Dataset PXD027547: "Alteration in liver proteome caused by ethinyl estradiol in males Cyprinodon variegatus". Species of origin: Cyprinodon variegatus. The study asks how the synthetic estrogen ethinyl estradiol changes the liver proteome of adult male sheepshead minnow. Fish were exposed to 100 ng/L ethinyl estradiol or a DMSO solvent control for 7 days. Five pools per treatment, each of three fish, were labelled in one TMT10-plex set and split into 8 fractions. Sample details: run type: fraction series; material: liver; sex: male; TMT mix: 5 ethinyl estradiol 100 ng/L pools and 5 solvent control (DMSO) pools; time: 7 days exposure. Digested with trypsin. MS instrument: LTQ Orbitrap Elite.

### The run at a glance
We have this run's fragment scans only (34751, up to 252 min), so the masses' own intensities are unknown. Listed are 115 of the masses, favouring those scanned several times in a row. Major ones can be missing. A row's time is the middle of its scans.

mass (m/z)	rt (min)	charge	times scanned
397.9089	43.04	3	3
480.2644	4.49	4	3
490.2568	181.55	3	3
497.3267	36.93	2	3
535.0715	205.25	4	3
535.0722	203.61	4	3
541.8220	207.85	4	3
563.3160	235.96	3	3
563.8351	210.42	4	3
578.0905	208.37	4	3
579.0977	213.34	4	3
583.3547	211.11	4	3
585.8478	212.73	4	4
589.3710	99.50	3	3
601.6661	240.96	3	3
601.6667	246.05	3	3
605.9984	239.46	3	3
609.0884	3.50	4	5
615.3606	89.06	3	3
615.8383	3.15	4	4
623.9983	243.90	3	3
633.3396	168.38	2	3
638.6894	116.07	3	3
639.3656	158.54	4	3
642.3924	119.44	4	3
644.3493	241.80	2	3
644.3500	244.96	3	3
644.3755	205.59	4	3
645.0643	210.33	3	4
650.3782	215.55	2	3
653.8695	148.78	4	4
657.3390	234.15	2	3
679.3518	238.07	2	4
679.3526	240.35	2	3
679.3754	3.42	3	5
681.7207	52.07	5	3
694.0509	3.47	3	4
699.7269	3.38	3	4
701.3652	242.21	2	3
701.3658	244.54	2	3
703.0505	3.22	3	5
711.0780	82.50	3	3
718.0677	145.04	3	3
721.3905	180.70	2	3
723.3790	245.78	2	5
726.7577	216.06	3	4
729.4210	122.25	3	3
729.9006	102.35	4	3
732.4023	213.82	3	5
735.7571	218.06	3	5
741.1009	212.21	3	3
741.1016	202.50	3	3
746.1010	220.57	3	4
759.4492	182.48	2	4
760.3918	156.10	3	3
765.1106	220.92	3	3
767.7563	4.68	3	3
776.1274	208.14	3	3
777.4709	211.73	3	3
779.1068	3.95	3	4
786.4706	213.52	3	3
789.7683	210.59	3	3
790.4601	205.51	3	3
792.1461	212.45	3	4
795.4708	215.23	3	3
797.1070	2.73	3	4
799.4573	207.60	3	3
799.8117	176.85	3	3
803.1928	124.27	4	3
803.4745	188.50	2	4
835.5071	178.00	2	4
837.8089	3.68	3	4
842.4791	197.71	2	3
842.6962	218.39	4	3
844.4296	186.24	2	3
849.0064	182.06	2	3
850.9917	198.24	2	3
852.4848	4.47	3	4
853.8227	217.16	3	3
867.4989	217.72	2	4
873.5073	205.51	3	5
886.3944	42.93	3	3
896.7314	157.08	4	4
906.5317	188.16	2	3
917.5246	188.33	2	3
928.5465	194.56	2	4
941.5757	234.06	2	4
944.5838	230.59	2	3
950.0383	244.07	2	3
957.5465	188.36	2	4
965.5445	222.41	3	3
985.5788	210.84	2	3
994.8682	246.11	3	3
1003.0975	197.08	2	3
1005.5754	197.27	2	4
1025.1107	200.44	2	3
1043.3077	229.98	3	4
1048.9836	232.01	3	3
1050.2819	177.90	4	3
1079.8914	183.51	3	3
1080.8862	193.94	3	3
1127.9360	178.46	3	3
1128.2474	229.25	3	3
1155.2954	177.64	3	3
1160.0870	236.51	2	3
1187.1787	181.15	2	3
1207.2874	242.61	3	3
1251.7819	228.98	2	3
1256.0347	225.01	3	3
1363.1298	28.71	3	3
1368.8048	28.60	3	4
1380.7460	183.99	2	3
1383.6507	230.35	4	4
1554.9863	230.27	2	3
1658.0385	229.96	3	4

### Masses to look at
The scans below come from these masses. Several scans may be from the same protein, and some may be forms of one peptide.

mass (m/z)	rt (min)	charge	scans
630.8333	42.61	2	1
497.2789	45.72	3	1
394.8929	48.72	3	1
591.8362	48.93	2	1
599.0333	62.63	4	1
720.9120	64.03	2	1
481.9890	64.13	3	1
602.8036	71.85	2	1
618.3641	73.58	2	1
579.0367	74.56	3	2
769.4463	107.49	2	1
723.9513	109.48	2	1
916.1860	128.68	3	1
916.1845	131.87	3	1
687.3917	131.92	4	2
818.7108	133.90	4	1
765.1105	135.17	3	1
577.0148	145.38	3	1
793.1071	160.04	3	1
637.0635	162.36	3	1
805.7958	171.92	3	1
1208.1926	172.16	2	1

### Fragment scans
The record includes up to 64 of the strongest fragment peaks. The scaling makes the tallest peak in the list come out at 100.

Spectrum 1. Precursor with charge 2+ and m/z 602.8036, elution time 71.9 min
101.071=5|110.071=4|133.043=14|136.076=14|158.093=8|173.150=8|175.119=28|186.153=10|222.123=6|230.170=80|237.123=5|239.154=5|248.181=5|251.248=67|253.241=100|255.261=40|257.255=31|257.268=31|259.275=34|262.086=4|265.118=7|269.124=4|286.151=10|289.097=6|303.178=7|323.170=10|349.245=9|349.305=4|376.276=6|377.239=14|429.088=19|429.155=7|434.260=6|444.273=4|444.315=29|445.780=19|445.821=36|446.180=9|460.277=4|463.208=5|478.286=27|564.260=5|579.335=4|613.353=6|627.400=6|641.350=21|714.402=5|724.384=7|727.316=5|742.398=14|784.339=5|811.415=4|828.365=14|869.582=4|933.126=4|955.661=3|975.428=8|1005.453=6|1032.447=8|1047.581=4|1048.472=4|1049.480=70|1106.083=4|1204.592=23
Marked peaks:
230.170	intact tag
175.119	y1
478.286	b2
1204.592	parent
641.350	b3
377.239	b1
136.076	imm. Y
742.398	b4
133.043	imm. C(cam)
828.365	y6
286.151	y2-NH3
446.180	y3-NH3
349.245	a1
158.093	y1-NH3
303.178	y2
724.384	b4-H2O
613.353	a3
101.071	imm. Q
564.260	y4
463.208	y3
727.316	y5
714.402	a4
460.277	b2-H2O
Suggested sequence: (+229.16)-FTYTC(+57.02)QR
Estimated confidence: 0.99

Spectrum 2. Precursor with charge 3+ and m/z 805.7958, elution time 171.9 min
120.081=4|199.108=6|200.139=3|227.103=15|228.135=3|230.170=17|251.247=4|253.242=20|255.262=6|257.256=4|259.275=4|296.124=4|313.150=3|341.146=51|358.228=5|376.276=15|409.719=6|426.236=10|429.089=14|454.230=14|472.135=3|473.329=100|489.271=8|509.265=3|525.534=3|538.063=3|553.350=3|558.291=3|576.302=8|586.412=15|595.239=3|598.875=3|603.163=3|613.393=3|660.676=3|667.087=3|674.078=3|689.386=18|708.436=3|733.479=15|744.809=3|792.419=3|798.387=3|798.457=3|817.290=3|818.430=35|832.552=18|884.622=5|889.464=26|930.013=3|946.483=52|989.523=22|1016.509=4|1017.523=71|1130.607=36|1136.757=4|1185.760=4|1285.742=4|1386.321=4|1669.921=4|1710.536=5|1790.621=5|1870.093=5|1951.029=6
Marked peaks:
473.329	y2
1017.523	b8
946.483	b7
341.146	internal PEN
1130.607	b9
818.430	b5
889.464	b6
989.523	a8
832.552	y5
689.386	b4
230.170	intact tag
227.103	internal PE
376.276	y1
586.412	y3
733.479	y4
454.230	internal LPEN
576.302	b3
489.271	b2
199.108	internal PE-CO
358.228	b1
120.081	imm. F
200.139	internal NI-CO
228.135	internal NI
558.291	b3-H2O
Suggested sequence: (+229.16)-QMSLEAGALPENIVFLPK(+229.16)
Estimated confidence: 0.99

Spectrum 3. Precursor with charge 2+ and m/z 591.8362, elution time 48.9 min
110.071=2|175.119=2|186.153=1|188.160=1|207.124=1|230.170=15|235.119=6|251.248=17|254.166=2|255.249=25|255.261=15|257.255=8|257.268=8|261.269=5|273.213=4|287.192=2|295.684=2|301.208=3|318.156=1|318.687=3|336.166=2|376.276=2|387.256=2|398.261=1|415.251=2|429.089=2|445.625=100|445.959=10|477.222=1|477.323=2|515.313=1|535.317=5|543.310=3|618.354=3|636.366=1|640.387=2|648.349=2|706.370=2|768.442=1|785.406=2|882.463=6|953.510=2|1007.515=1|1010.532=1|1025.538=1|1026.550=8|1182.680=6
Marked peaks:
230.170	intact tag
882.463	y7
535.317	b3
273.213	a1
301.208	b1
618.354	b4-H2O
318.687	b4²⁺
175.119	y1
648.349	y5
110.071	imm. H
785.406	y6
636.366	b4
398.261	b2
Suggested sequence: (+229.16)-APHTLQMR
Estimated confidence: 0.90

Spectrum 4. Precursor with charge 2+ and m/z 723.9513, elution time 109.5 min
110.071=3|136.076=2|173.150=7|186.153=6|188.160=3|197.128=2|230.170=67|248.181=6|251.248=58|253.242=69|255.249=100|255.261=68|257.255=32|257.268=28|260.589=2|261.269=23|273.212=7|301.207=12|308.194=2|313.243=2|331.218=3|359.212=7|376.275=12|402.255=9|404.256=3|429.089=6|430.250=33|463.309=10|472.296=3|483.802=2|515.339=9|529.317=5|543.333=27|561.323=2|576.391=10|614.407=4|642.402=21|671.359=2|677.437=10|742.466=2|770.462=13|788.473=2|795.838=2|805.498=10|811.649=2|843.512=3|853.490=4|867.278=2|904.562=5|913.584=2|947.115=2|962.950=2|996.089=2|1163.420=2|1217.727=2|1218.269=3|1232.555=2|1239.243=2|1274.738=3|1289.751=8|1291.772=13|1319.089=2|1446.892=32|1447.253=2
Marked peaks:
230.170	intact tag
430.250	b2
1446.892	parent
543.333	b3
642.402	b4
770.462	b5
301.207	b1
376.275	y1
805.498	y5
463.309	y2
576.391	y3
677.437	y4
402.255	a2
515.339	a3
273.212	a1
904.562	y6
614.407	a4
853.490	b6-H2O
742.466	a5
788.473	y5-NH3
Suggested sequence: (+229.16)-AELVQTLSK(+229.16)
Estimated confidence: 0.99

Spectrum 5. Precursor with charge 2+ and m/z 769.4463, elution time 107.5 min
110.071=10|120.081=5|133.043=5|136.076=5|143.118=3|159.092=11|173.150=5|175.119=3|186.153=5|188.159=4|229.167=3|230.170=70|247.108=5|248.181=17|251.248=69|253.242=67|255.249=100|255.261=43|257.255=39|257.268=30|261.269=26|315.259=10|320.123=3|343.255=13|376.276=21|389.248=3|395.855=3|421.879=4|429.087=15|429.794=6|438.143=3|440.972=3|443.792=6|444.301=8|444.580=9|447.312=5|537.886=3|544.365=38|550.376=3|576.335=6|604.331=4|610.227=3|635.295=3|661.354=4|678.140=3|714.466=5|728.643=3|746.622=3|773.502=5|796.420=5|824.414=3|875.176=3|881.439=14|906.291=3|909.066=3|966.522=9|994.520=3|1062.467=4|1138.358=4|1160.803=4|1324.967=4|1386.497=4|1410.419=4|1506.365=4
Marked peaks:
230.170	intact tag
544.365	y3
376.276	y1
881.439	b6
343.255	b1
315.259	a1
966.522	a7
444.301	b2
576.335	a3
136.076	imm. Y
796.420	a5
447.312	y2
133.043	imm. C(cam)
714.466	y5
661.354	b4
604.331	b3
994.520	b7
824.414	b5
Suggested sequence: (+229.16)-ITC(+57.02)GYGLPAK(+229.16)
Estimated confidence: 0.99

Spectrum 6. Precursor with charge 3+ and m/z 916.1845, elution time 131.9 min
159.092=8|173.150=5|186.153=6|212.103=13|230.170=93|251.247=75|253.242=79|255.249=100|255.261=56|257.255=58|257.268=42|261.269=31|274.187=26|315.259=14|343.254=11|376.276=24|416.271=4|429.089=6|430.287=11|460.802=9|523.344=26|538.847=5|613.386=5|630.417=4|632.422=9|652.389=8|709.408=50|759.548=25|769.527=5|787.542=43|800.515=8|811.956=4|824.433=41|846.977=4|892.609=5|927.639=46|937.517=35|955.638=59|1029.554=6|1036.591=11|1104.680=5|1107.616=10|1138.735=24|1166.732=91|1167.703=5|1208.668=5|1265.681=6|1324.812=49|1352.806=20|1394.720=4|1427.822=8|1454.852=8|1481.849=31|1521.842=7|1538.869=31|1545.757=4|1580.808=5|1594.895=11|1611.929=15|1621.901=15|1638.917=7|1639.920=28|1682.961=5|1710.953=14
Marked peaks:
230.170	intact tag
1166.732	b7
955.638	b5
709.408	y4
1324.812	a8
927.639	a5
787.542	b3
824.433	y5
937.517	y6
1538.869	b10
1481.849	b9
1639.920	b11
523.344	y2
759.548	a3
376.276	y1
1138.735	a7
1352.806	b8
1611.929	a11
1621.901	b11-H2O
1710.953	b12
315.259	a1
212.103	internal PN
343.254	b1
430.287	b2
1036.591	y7
1107.616	y8
159.092	imm. W
652.389	y3
1521.842	b10-NH3
1265.681	y10
613.386	internal SK(+229.16)PA
1682.961	a12
1580.808	y12
1208.668	y9
769.527	b3-H2O
1394.720	y11
811.956	b11-NH3²⁺
846.977	b12-H2O²⁺
Suggested sequence: (+229.16)-ISK(+229.16)PAPNWEGTAVIN(+0.98)GEFK(+229.16)
Estimated confidence: 0.99

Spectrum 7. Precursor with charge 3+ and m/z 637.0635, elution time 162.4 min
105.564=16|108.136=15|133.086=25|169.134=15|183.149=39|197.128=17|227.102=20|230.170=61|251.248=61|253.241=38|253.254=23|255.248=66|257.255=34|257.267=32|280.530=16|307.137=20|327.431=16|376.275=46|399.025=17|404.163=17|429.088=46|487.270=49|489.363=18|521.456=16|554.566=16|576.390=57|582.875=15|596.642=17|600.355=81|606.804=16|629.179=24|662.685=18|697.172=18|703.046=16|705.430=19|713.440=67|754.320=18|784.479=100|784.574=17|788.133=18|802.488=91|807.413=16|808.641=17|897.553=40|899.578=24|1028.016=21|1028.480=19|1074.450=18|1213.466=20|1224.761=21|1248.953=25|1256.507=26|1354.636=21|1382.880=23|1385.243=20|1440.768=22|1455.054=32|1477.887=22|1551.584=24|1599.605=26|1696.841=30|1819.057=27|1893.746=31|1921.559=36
Marked peaks:
784.479	b5
802.488	y5
600.355	b3
713.440	b4
230.170	intact tag
576.390	y3
487.270	b2
376.275	y1
897.553	b6
705.430	y4
489.363	y2
Suggested sequence: (+229.16)-EQILALPLPESLK(+229.16)
Estimated confidence: 0.99

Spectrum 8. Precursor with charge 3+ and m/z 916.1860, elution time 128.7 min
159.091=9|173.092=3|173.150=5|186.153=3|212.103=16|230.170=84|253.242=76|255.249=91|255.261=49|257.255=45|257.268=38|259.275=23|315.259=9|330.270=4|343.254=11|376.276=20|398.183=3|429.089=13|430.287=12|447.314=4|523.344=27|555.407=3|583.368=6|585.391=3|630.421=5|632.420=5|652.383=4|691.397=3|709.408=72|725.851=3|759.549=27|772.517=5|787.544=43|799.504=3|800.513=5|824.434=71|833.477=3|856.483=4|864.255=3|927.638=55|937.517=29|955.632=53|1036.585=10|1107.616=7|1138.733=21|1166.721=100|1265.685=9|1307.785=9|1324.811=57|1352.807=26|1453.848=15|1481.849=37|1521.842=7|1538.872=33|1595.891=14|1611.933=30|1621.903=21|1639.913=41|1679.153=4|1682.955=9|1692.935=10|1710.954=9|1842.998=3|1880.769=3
Same precursor as scan 6, but 3 min earlier. Recurring here: that scan's y2, y3, y4, y5, y6, y7, y8 and y10.
Marked peaks:
1166.721	b7
230.170	intact tag
709.408	y4
824.434	y5
1324.811	a8
927.638	a5
955.632	b5
787.544	b3
1639.913	b11
1481.849	b9
1538.872	b10
1611.933	a11
937.517	y6
523.344	y2
759.549	a3
1352.807	b8
1621.903	b11-H2O
1138.733	a7
376.276	y1
212.103	internal PN
1453.848	a9
430.287	b2
343.254	b1
1692.935	b12-H2O
1036.585	y7
315.259	a1
1265.685	y10
1710.954	b12
1682.955	a12
159.091	imm. W
1521.842	b10-NH3
1107.616	y8
652.383	y3
398.183	internal PNW
173.092	internal TA
691.397	y4-H2O
Suggested sequence: (+229.16)-ISK(+229.16)PAPNWEGTAVIN(+0.98)GEFK(+229.16)
Estimated confidence: 0.99

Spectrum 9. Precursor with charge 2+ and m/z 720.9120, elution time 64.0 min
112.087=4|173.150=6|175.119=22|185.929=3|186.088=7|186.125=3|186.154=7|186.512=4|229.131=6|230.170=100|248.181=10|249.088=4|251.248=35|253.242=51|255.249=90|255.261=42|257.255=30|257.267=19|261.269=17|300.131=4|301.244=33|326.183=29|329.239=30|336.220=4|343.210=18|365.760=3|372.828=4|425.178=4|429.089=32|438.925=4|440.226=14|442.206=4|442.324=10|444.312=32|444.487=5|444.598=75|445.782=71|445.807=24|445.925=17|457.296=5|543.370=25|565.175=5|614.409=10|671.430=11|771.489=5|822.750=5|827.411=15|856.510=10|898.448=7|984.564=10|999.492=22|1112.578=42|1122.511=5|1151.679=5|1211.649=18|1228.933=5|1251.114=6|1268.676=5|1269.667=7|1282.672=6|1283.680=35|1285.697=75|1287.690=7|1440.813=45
Marked peaks:
230.170	intact tag
1440.813	parent
1112.578	y11
301.244	a1
329.239	b1
326.183	y3-NH3
543.370	b3
999.492	y10
175.119	y1
343.210	y3
827.411	y8
440.226	y4-NH3
671.430	b5
614.409	b4
442.324	b2
984.564	b8
856.510	b7
898.448	y9
229.131	y2-NH3
300.131	internal GQN
112.087	imm. R-NH3
Suggested sequence: (+229.16)-VLTAGQGQNPAR
Estimated confidence: 0.99

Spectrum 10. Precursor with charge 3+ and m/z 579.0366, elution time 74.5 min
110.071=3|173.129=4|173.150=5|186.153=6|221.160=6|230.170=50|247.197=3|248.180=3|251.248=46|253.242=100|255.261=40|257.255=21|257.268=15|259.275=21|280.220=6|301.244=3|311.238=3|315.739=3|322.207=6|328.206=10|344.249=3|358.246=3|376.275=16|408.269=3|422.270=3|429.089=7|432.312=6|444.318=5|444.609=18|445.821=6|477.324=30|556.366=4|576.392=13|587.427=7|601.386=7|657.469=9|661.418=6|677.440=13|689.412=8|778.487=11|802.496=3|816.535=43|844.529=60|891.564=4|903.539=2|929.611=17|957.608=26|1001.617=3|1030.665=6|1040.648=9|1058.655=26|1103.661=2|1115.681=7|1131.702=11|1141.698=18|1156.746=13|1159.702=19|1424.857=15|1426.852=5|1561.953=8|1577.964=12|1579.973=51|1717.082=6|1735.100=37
Marked peaks:
844.529	b4
230.170	intact tag
816.535	a4
1735.100	parent
477.324	y2
957.608	b5
1058.655	b6
1159.702	b7
1141.698	b7-H2O
376.275	y1
576.392	y3
677.440	y4
778.487	y5
1040.648	b6-H2O
587.427	b1
1030.665	a6
891.564	y6
358.246	b3²⁺
Suggested sequence: (+229.16)-K(+229.16)AGELTTVTK(+229.16)
Estimated confidence: 0.99

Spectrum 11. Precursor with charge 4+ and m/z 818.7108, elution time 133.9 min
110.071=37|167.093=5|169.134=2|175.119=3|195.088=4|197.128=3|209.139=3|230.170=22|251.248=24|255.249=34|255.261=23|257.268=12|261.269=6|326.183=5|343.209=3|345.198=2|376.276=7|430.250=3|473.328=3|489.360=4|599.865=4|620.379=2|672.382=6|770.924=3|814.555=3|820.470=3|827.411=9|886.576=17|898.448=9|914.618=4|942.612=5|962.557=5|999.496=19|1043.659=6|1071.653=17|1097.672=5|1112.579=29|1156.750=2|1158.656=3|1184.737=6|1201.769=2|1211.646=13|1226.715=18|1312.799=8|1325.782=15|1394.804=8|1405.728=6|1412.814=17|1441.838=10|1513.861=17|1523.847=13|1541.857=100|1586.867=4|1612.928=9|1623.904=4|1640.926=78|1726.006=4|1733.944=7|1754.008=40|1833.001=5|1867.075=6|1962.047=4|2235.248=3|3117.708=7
Relative to scan 9, this peptide measures about 1831.00 Da heavier. The peaks in common include that scan's y1, y3, y8, y9, y10 and y11.
Marked peaks:
1541.857	b10
1640.926	b11
1754.008	b12
110.071	imm. H
1112.579	y11
230.170	intact tag
999.496	y10
1226.715	b7
1513.861	a10
1412.814	b9
886.576	b4
1325.782	b8
1523.847	b10-H2O
1211.646	y12
898.448	y9
1612.928	a11
827.411	y8
1394.804	b9-H2O
1405.728	y14
167.093	internal GH-CO
1097.672	b6
962.557	b14²⁺
326.183	y3-NH3
195.088	internal GH
1623.904	b11-NH3
1726.006	a12
343.209	y3
430.250	b2
175.119	y1
Suggested sequence: (+229.16)-AEVK(+229.16)PNEVSEVIIGHVLTAGQGQNPAR
Estimated confidence: 0.99

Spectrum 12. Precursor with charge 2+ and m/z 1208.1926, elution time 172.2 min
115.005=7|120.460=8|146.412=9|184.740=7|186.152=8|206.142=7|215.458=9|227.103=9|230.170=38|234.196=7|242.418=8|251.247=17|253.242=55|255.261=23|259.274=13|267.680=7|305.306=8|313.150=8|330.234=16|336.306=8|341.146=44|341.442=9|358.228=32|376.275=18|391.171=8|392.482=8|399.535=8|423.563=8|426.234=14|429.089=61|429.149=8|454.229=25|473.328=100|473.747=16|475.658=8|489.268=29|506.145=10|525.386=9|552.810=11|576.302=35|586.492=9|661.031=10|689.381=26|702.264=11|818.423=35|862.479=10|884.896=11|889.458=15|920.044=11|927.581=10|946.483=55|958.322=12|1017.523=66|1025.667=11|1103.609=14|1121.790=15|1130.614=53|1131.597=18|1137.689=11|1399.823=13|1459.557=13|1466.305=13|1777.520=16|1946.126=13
The same neutral mass as scan 2, at another charge and at about the same time. Shared peaks include scan 2's b4, b5, b6, b7, b8, b9, y1 and y2.
Marked peaks:
473.328	y2
1017.523	b8
946.483	b7
1130.614	b9
341.146	internal PEN
230.170	intact tag
576.302	b3
818.423	b5
358.228	b1
489.268	b2
689.381	b4
454.229	internal LPEN
376.275	y1
330.234	a1
889.458	b6
Suggested sequence: (+229.16)-QMSLEAGALPENIVFLPK(+229.16)
Estimated confidence: 0.99

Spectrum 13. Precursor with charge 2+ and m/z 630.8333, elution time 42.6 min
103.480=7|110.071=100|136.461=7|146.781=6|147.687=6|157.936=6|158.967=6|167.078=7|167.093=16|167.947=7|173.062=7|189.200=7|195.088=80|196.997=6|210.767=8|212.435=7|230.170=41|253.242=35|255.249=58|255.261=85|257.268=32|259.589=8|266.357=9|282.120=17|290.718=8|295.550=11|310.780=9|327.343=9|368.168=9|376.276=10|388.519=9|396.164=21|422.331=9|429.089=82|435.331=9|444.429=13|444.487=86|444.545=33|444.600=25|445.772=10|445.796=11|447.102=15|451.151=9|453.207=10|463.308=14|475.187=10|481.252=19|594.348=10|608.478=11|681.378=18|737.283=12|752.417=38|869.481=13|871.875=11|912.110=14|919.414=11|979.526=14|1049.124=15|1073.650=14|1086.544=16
Marked peaks:
110.071	imm. H
195.088	b2
230.170	intact tag
752.417	y5
396.164	b4
681.378	y4
282.120	b3
167.093	a2
463.308	y2
594.348	y3
376.276	y1
368.168	a4
Suggested sequence: HGSNIASMSK(+229.16)
Estimated confidence: 0.99

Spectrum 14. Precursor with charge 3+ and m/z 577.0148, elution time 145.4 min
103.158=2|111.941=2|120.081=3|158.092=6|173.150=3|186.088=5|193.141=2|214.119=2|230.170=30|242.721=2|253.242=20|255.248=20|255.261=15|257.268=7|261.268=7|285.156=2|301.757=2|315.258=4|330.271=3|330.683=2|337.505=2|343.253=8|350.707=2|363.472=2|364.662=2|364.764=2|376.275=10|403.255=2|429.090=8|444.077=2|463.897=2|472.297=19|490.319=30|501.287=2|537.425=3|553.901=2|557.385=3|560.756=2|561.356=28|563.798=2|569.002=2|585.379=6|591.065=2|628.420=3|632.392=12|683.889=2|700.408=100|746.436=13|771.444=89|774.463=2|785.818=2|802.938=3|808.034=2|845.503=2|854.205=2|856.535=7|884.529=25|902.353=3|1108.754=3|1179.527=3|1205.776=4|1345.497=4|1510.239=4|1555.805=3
Marked peaks:
700.408	b4
771.444	b5
230.170	intact tag
490.319	y2
561.356	y3
884.529	b6
472.297	b2
746.436	y5
632.392	y4
376.275	y1
343.253	b1
856.535	a6
158.092	internal NA-CO
585.379	b3
186.088	internal NA
315.258	a1
557.385	a3
214.119	internal VN
845.503	y6
285.156	internal VNA
Suggested sequence: (+229.16)-LEIDAIVNAANK(+229.16)
Estimated confidence: 0.99

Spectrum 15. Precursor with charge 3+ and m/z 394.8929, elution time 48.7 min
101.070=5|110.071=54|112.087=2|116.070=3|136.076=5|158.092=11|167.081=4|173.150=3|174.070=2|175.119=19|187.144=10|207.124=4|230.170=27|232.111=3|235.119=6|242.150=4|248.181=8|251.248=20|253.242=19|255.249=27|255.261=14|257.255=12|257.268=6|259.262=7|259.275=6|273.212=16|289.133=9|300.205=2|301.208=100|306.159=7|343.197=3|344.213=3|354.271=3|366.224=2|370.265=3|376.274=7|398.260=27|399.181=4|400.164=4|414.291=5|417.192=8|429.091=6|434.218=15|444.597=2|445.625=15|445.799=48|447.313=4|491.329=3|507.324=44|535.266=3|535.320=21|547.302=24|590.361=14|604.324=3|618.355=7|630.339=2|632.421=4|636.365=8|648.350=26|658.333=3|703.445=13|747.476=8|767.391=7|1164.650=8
The same neutral mass as scan 3, at another charge and at about the same time. Shared peaks include that scan's b1, b2, b3, b4, y1 and y5.
Marked peaks:
301.208	b1
110.071	imm. H
507.324	a3
230.170	intact tag
398.260	b2
648.350	y5
547.302	y4
535.320	b3
175.119	y1
273.212	a1
434.218	y3
158.092	y1-NH3
289.133	y2-NH3
636.365	b4
417.192	y3-NH3
306.159	y2
618.355	b4-H2O
767.391	y6-H2O
235.119	internal PH
101.070	imm. Q
207.124	internal PH-CO
242.150	internal LQ
343.197	internal TLQ
370.265	a2
630.339	y5-H2O
366.224	b5-H2O²⁺
112.087	imm. R-NH3
Suggested sequence: (+229.16)-APHTLQMR
Estimated confidence: 0.99

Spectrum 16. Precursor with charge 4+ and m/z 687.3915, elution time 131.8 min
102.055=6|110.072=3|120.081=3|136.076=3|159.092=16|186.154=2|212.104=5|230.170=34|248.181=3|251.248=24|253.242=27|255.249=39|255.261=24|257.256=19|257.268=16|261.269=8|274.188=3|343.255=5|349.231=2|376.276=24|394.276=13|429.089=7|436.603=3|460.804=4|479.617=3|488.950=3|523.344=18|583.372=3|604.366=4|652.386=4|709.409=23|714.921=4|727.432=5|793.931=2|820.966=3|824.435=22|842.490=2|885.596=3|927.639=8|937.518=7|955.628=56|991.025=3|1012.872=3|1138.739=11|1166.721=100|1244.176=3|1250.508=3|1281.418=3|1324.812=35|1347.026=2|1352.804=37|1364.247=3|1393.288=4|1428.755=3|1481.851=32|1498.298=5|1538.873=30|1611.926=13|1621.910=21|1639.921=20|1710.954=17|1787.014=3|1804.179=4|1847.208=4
The same neutral mass as scan 8, in a different charge state, but 3 min later. Recurring here: scan 8's b11, b12, y1, y2, y3, y4, y5 and y6.
Marked peaks:
1166.721	b7
955.628	b5
1352.804	b8
1324.812	a8
230.170	intact tag
1481.851	b9
1538.873	b10
376.276	y1
709.409	y4
824.435	y5
1621.910	b11-H2O
1639.921	b11
523.344	y2
1710.954	b12
159.092	imm. W
394.276	b3²⁺
1611.926	a11
1138.739	a7
927.639	a5
937.518	y6
102.055	imm. E
343.255	b1
212.104	internal PN
652.386	y3
120.081	imm. F
Suggested sequence: (+229.16)-ISK(+229.16)PAPNWEGTAVIN(+0.98)GEFK(+229.16)
Estimated confidence: 0.90

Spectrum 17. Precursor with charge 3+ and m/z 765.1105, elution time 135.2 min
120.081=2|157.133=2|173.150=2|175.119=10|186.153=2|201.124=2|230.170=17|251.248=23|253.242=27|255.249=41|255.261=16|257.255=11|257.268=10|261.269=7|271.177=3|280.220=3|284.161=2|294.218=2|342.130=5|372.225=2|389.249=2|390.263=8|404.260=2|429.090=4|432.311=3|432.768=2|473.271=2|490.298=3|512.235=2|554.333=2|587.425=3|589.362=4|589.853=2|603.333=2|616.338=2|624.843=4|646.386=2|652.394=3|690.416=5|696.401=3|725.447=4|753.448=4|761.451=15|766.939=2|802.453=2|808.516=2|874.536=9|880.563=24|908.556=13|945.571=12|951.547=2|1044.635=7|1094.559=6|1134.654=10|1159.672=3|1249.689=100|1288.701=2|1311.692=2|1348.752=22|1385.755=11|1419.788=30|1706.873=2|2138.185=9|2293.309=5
Marked peaks:
1249.689	b7
1348.752	b8
230.170	intact tag
945.571	y8
175.119	y1
1044.635	y9
2293.309	parent
271.177	y2-NH3
587.425	b1
294.218	b1²⁺
120.081	imm. F
1706.873	y15
616.338	b7-H2O²⁺
Suggested sequence: (+229.16)-K(+229.16)NDGQFTVIQLVGM(+15.99)LR
Estimated confidence: 0.75

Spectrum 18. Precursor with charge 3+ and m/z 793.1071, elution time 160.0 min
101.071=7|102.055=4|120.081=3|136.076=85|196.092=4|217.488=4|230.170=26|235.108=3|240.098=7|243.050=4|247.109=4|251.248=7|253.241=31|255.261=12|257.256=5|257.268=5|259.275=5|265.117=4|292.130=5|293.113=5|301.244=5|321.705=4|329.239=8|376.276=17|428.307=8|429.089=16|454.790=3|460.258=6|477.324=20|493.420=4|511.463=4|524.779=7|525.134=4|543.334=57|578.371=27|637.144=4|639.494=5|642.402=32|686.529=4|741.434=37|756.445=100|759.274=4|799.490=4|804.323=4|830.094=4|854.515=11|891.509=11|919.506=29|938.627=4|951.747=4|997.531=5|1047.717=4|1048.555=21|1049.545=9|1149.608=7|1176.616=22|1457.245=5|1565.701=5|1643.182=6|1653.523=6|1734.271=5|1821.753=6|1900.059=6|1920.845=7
Marked peaks:
756.445	b5
136.076	imm. Y
543.334	b3
741.434	y4
642.402	b4
919.506	b6
578.371	y3
230.170	intact tag
1176.616	b8
1048.555	b7
477.324	y2
376.276	y1
854.515	y5
891.509	a6
428.307	b2
329.239	b1
101.071	imm. Q
293.113	internal YE
292.130	internal QY
301.244	a1
265.117	internal YT
102.055	imm. E
247.109	internal YT-H2O
235.108	internal YA
Suggested sequence: (+229.16)-VVDVNYEQYALIYTTK(+229.16)
Estimated confidence: 0.99

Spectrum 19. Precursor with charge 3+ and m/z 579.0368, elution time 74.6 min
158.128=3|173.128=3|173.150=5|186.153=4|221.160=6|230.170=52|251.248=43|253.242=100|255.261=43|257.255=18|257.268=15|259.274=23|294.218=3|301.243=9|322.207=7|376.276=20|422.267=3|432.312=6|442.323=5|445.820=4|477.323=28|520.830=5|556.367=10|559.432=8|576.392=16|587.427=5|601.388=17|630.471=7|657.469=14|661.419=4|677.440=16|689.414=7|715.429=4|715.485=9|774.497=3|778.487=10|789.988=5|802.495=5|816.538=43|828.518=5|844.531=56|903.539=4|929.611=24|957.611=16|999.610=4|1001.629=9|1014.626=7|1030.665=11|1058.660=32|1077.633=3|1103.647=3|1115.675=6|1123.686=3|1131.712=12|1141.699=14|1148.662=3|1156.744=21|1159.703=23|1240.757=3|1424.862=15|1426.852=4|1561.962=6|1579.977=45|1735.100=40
The same precursor as scan 10 and at about the same time. Recurring here: that scan's b5, b6, b7, y1, y2, y3, y4 and y5.
Marked peaks:
844.531	b4
230.170	intact tag
816.538	a4
1735.100	parent
1058.660	b6
477.323	y2
1159.703	b7
376.276	y1
957.611	b5
576.392	y3
677.440	y4
1141.699	b7-H2O
1131.712	a7
1030.665	a6
778.487	y5
715.485	b3
559.432	a1
630.471	a2
587.427	b1
520.830	b6-H2O²⁺
1148.662	y9
294.218	b1²⁺
1240.757	b8-H2O
1077.633	y8
Suggested sequence: (+229.16)-K(+229.16)AGELTTVTK(+229.16)
Estimated confidence: 0.99

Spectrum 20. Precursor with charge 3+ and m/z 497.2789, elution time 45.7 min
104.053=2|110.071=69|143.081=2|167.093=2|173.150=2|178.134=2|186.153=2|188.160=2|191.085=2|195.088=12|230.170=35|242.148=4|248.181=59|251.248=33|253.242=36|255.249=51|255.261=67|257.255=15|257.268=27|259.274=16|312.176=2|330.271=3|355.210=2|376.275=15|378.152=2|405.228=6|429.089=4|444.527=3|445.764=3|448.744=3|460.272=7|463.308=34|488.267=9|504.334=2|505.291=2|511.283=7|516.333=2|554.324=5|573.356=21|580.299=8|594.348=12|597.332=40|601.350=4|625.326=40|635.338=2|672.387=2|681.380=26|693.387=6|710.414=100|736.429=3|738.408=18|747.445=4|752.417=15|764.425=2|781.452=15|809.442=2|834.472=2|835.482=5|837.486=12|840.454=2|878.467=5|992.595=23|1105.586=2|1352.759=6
Against scan 13, the neutral mass is about 229.16 Da heavier. Recurring here: scan 13's y1, y2, y3, y4 and y5. Shifted by that mass: scan 13's b3 to 511.283, b4 to 625.326.
Marked peaks:
710.414	a5
110.071	imm. H
597.332	a4
625.326	b4
230.170	intact tag
463.308	y2
681.380	y4
738.408	b5
752.417	y5
781.452	a6
376.275	y1
594.348	y3
511.283	b3
405.228	b6²⁺
878.467	b7-H2O
448.744	b7²⁺
104.053	imm. M
809.442	b6
1105.586	y9-H2O
Suggested sequence: (+229.16)-HGSNIASMSK(+229.16)
Estimated confidence: 0.99

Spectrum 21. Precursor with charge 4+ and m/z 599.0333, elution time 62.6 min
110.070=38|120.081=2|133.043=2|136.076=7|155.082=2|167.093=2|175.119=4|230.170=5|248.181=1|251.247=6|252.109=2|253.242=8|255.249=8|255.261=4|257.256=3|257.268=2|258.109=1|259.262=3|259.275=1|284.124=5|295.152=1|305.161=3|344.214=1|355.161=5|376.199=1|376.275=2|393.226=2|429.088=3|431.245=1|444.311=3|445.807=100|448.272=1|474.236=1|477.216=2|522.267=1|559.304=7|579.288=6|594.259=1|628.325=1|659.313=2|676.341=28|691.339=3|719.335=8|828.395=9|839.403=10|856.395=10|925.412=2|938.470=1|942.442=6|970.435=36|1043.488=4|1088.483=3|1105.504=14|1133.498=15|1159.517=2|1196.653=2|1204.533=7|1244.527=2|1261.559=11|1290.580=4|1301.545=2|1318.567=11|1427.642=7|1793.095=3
Marked peaks:
110.070	imm. H
970.435	b6
676.341	y6
1133.498	b7
1105.504	a7
1261.559	b9
856.395	b5
839.403	y7
828.395	a5
719.335	b4
1204.533	b8
559.304	b3
136.076	imm. Y
579.288	y5
942.442	a6
355.161	internal PGEA
284.124	internal PGE
230.170	intact tag
175.119	y1
691.339	a4
305.161	y2-NH3
659.313	y6-NH3
133.043	imm. C(cam)
155.082	internal PG
120.081	imm. F
252.109	internal HN
393.226	y3
1244.527	b9-NH3
1301.545	b10-NH3
376.199	y3-NH3
344.214	b1
594.259	b8-NH3²⁺
258.109	internal GEA
938.470	y8
431.245	b2
522.267	y4
Suggested sequence: (+229.16)-NSQC(+57.02)HNYAGGHVYPGEAFR
Estimated confidence: 0.99

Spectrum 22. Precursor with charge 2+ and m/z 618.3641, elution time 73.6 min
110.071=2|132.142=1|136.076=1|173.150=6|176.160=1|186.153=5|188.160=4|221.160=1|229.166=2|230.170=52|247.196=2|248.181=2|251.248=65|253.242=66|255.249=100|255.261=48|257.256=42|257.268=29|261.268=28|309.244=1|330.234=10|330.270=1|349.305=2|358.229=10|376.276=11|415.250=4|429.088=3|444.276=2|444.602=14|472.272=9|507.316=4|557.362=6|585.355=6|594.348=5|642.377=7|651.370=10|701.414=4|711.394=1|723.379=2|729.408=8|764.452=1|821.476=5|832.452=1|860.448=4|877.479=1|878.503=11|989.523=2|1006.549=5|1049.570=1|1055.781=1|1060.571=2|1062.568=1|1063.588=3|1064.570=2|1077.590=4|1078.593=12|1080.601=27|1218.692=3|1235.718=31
Marked peaks:
230.170	intact tag
1235.718	parent
878.503	y7
376.276	y1
358.229	b1
330.234	a1
651.370	y4
472.272	b3
729.408	b6
642.377	b5
585.355	b4
557.362	a4
594.348	y3
821.476	y6
701.414	a6
415.250	b2
507.316	y2
860.448	b7
444.276	a3
764.452	y5
711.394	b6-H2O
832.452	a7
Suggested sequence: (+229.16)-QGGLGSMK(+229.16)
Estimated confidence: 0.99

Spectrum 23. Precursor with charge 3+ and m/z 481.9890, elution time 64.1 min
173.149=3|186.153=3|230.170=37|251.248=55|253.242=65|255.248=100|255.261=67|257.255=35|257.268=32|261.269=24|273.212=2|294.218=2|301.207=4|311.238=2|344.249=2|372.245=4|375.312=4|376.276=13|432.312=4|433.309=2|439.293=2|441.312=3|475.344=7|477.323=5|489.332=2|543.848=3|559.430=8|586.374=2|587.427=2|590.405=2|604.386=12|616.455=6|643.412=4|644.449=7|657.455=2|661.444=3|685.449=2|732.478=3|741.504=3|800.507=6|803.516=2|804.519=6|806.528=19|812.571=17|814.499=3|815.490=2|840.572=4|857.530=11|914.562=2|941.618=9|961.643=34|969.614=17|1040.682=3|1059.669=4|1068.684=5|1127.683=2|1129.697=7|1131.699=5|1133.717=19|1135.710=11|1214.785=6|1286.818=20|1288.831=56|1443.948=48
Marked peaks:
1443.948	parent
230.170	intact tag
969.614	b5
812.571	a4
376.276	y1
604.386	y3
857.530	y6
941.618	a5
559.430	a1
475.344	y2
644.449	b2
800.507	y5
616.455	a2
1068.684	b6
840.572	b4
1040.682	a6
741.504	b3
685.449	y4-H2O
587.427	b1
294.218	b1²⁺
586.374	y3-H2O
Suggested sequence: (+229.16)-K(+229.16)GPVEVK(+229.16)
Estimated confidence: 0.90

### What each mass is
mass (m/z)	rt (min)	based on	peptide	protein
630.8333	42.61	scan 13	HGSNIASMSK(+229.16)	Acetyl-CoA acetyltransferase 2 (A0A3Q2DLV3)
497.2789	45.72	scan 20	(+229.16)-HGSNIASMSK(+229.16)	Acetyl-CoA acetyltransferase 2 (A0A3Q2DLV3)
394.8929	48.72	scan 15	(+229.16)-APHTLQMR	Acetyl-CoA acetyltransferase 2 (A0A3Q2DLV3)
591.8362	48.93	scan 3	(+229.16)-APHTLQMR	Acetyl-CoA acetyltransferase 2 (A0A3Q2DLV3)
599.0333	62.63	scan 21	(+229.16)-NSQC(+57.02)HNYAGGHVYPGEAFR	thioredoxin-dependent peroxiredoxin (A0A3Q2D9G5)
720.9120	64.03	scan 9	(+229.16)-VLTAGQGQNPAR	Acetyl-CoA acetyltransferase 2 (A0A3Q2DLV3)
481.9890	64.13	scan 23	(+229.16)-K(+229.16)GPVEVK(+229.16)	Acetyl-CoA acetyltransferase 2 (A0A3Q2DLV3)
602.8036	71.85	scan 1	(+229.16)-FTYTC(+57.02)QR	Zgc:153704 (A0A3Q2G183)
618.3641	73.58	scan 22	(+229.16)-QGGLGSMK(+229.16)	thioredoxin-dependent peroxiredoxin (A0A3Q2D9G5)
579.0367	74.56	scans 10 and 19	(+229.16)-K(+229.16)AGELTTVTK(+229.16)	Zgc:153704 (A0A3Q2G183)
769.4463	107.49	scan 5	(+229.16)-ITC(+57.02)GYGLPAK(+229.16)	Mono-ADP ribosylhydrolase 1 (A0A3Q2CIA6)
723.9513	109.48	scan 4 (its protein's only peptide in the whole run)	(+229.16)-AELVQTLSK(+229.16)	Huntingtin-interacting protein 1-related protein (A0A3Q2DXD1) (rests on one peptide)
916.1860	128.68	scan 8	(+229.16)-ISK(+229.16)PAPNWEGTAVIN(+0.98)GEFK(+229.16)	thioredoxin-dependent peroxiredoxin (A0A3Q2D9G5)
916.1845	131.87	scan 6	(+229.16)-ISK(+229.16)PAPNWEGTAVIN(+0.98)GEFK(+229.16)	thioredoxin-dependent peroxiredoxin (A0A3Q2D9G5)
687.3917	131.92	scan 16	(+229.16)-ISK(+229.16)PAPNWEGTAVIN(+0.98)GEFK(+229.16)	thioredoxin-dependent peroxiredoxin (A0A3Q2D9G5)
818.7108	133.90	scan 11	(+229.16)-AEVK(+229.16)PNEVSEVIIGHVLTAGQGQNPAR	Acetyl-CoA acetyltransferase 2 (A0A3Q2DLV3)
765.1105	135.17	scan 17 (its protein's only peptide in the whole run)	(+229.16)-K(+229.16)NDGQFTVIQLVGM(+15.99)LR (uncertain)	receptor protein-tyrosine kinase (A0A3Q2EC86), if the peptide is right (rests on one peptide)
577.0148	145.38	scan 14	(+229.16)-LEIDAIVNAANK(+229.16)	Mono-ADP ribosylhydrolase 1 (A0A3Q2CIA6)
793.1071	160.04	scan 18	(+229.16)-VVDVNYEQYALIYTTK(+229.16)	Zgc:153704 (A0A3Q2G183)
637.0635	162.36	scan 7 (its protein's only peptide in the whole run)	(+229.16)-EQILALPLPESLK(+229.16)	Protein-L-isoaspartate O-methyltransferase domain-containing protein 1 (A0A3Q2CI21) (rests on one peptide)
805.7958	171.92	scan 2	(+229.16)-QMSLEAGALPENIVFLPK(+229.16)	Zgc:153704 (A0A3Q2G183)
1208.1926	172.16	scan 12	(+229.16)-QMSLEAGALPENIVFLPK(+229.16)	Zgc:153704 (A0A3Q2G183)

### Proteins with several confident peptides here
- Scans 1, 2, 10, 12, 18 and 19: 4 peptides of Zgc:153704 (A0A3Q2G183). These scans cover residues 146-152, 161-176, 178-187 and 205-222 of its 229 residues.
- Scans 3, 9, 11, 13, 15, 20 and 23: 5 peptides of Acetyl-CoA acetyltransferase 2 (A0A3Q2DLV3). These scans cover residues 43-69, 123-130, 209-215 and 222-231 of its 438 residues.
- Scans 5 and 14: 2 peptides of Mono-ADP ribosylhydrolase 1 (A0A3Q2CIA6). These scans cover residues 199-210 and 247-256 of its 392 residues.
- Scans 6, 8, 16, 21 and 22: 3 peptides of thioredoxin-dependent peroxiredoxin (A0A3Q2D9G5). These scans cover residues 37-55, 70-88 and 155-162 of its 260 residues.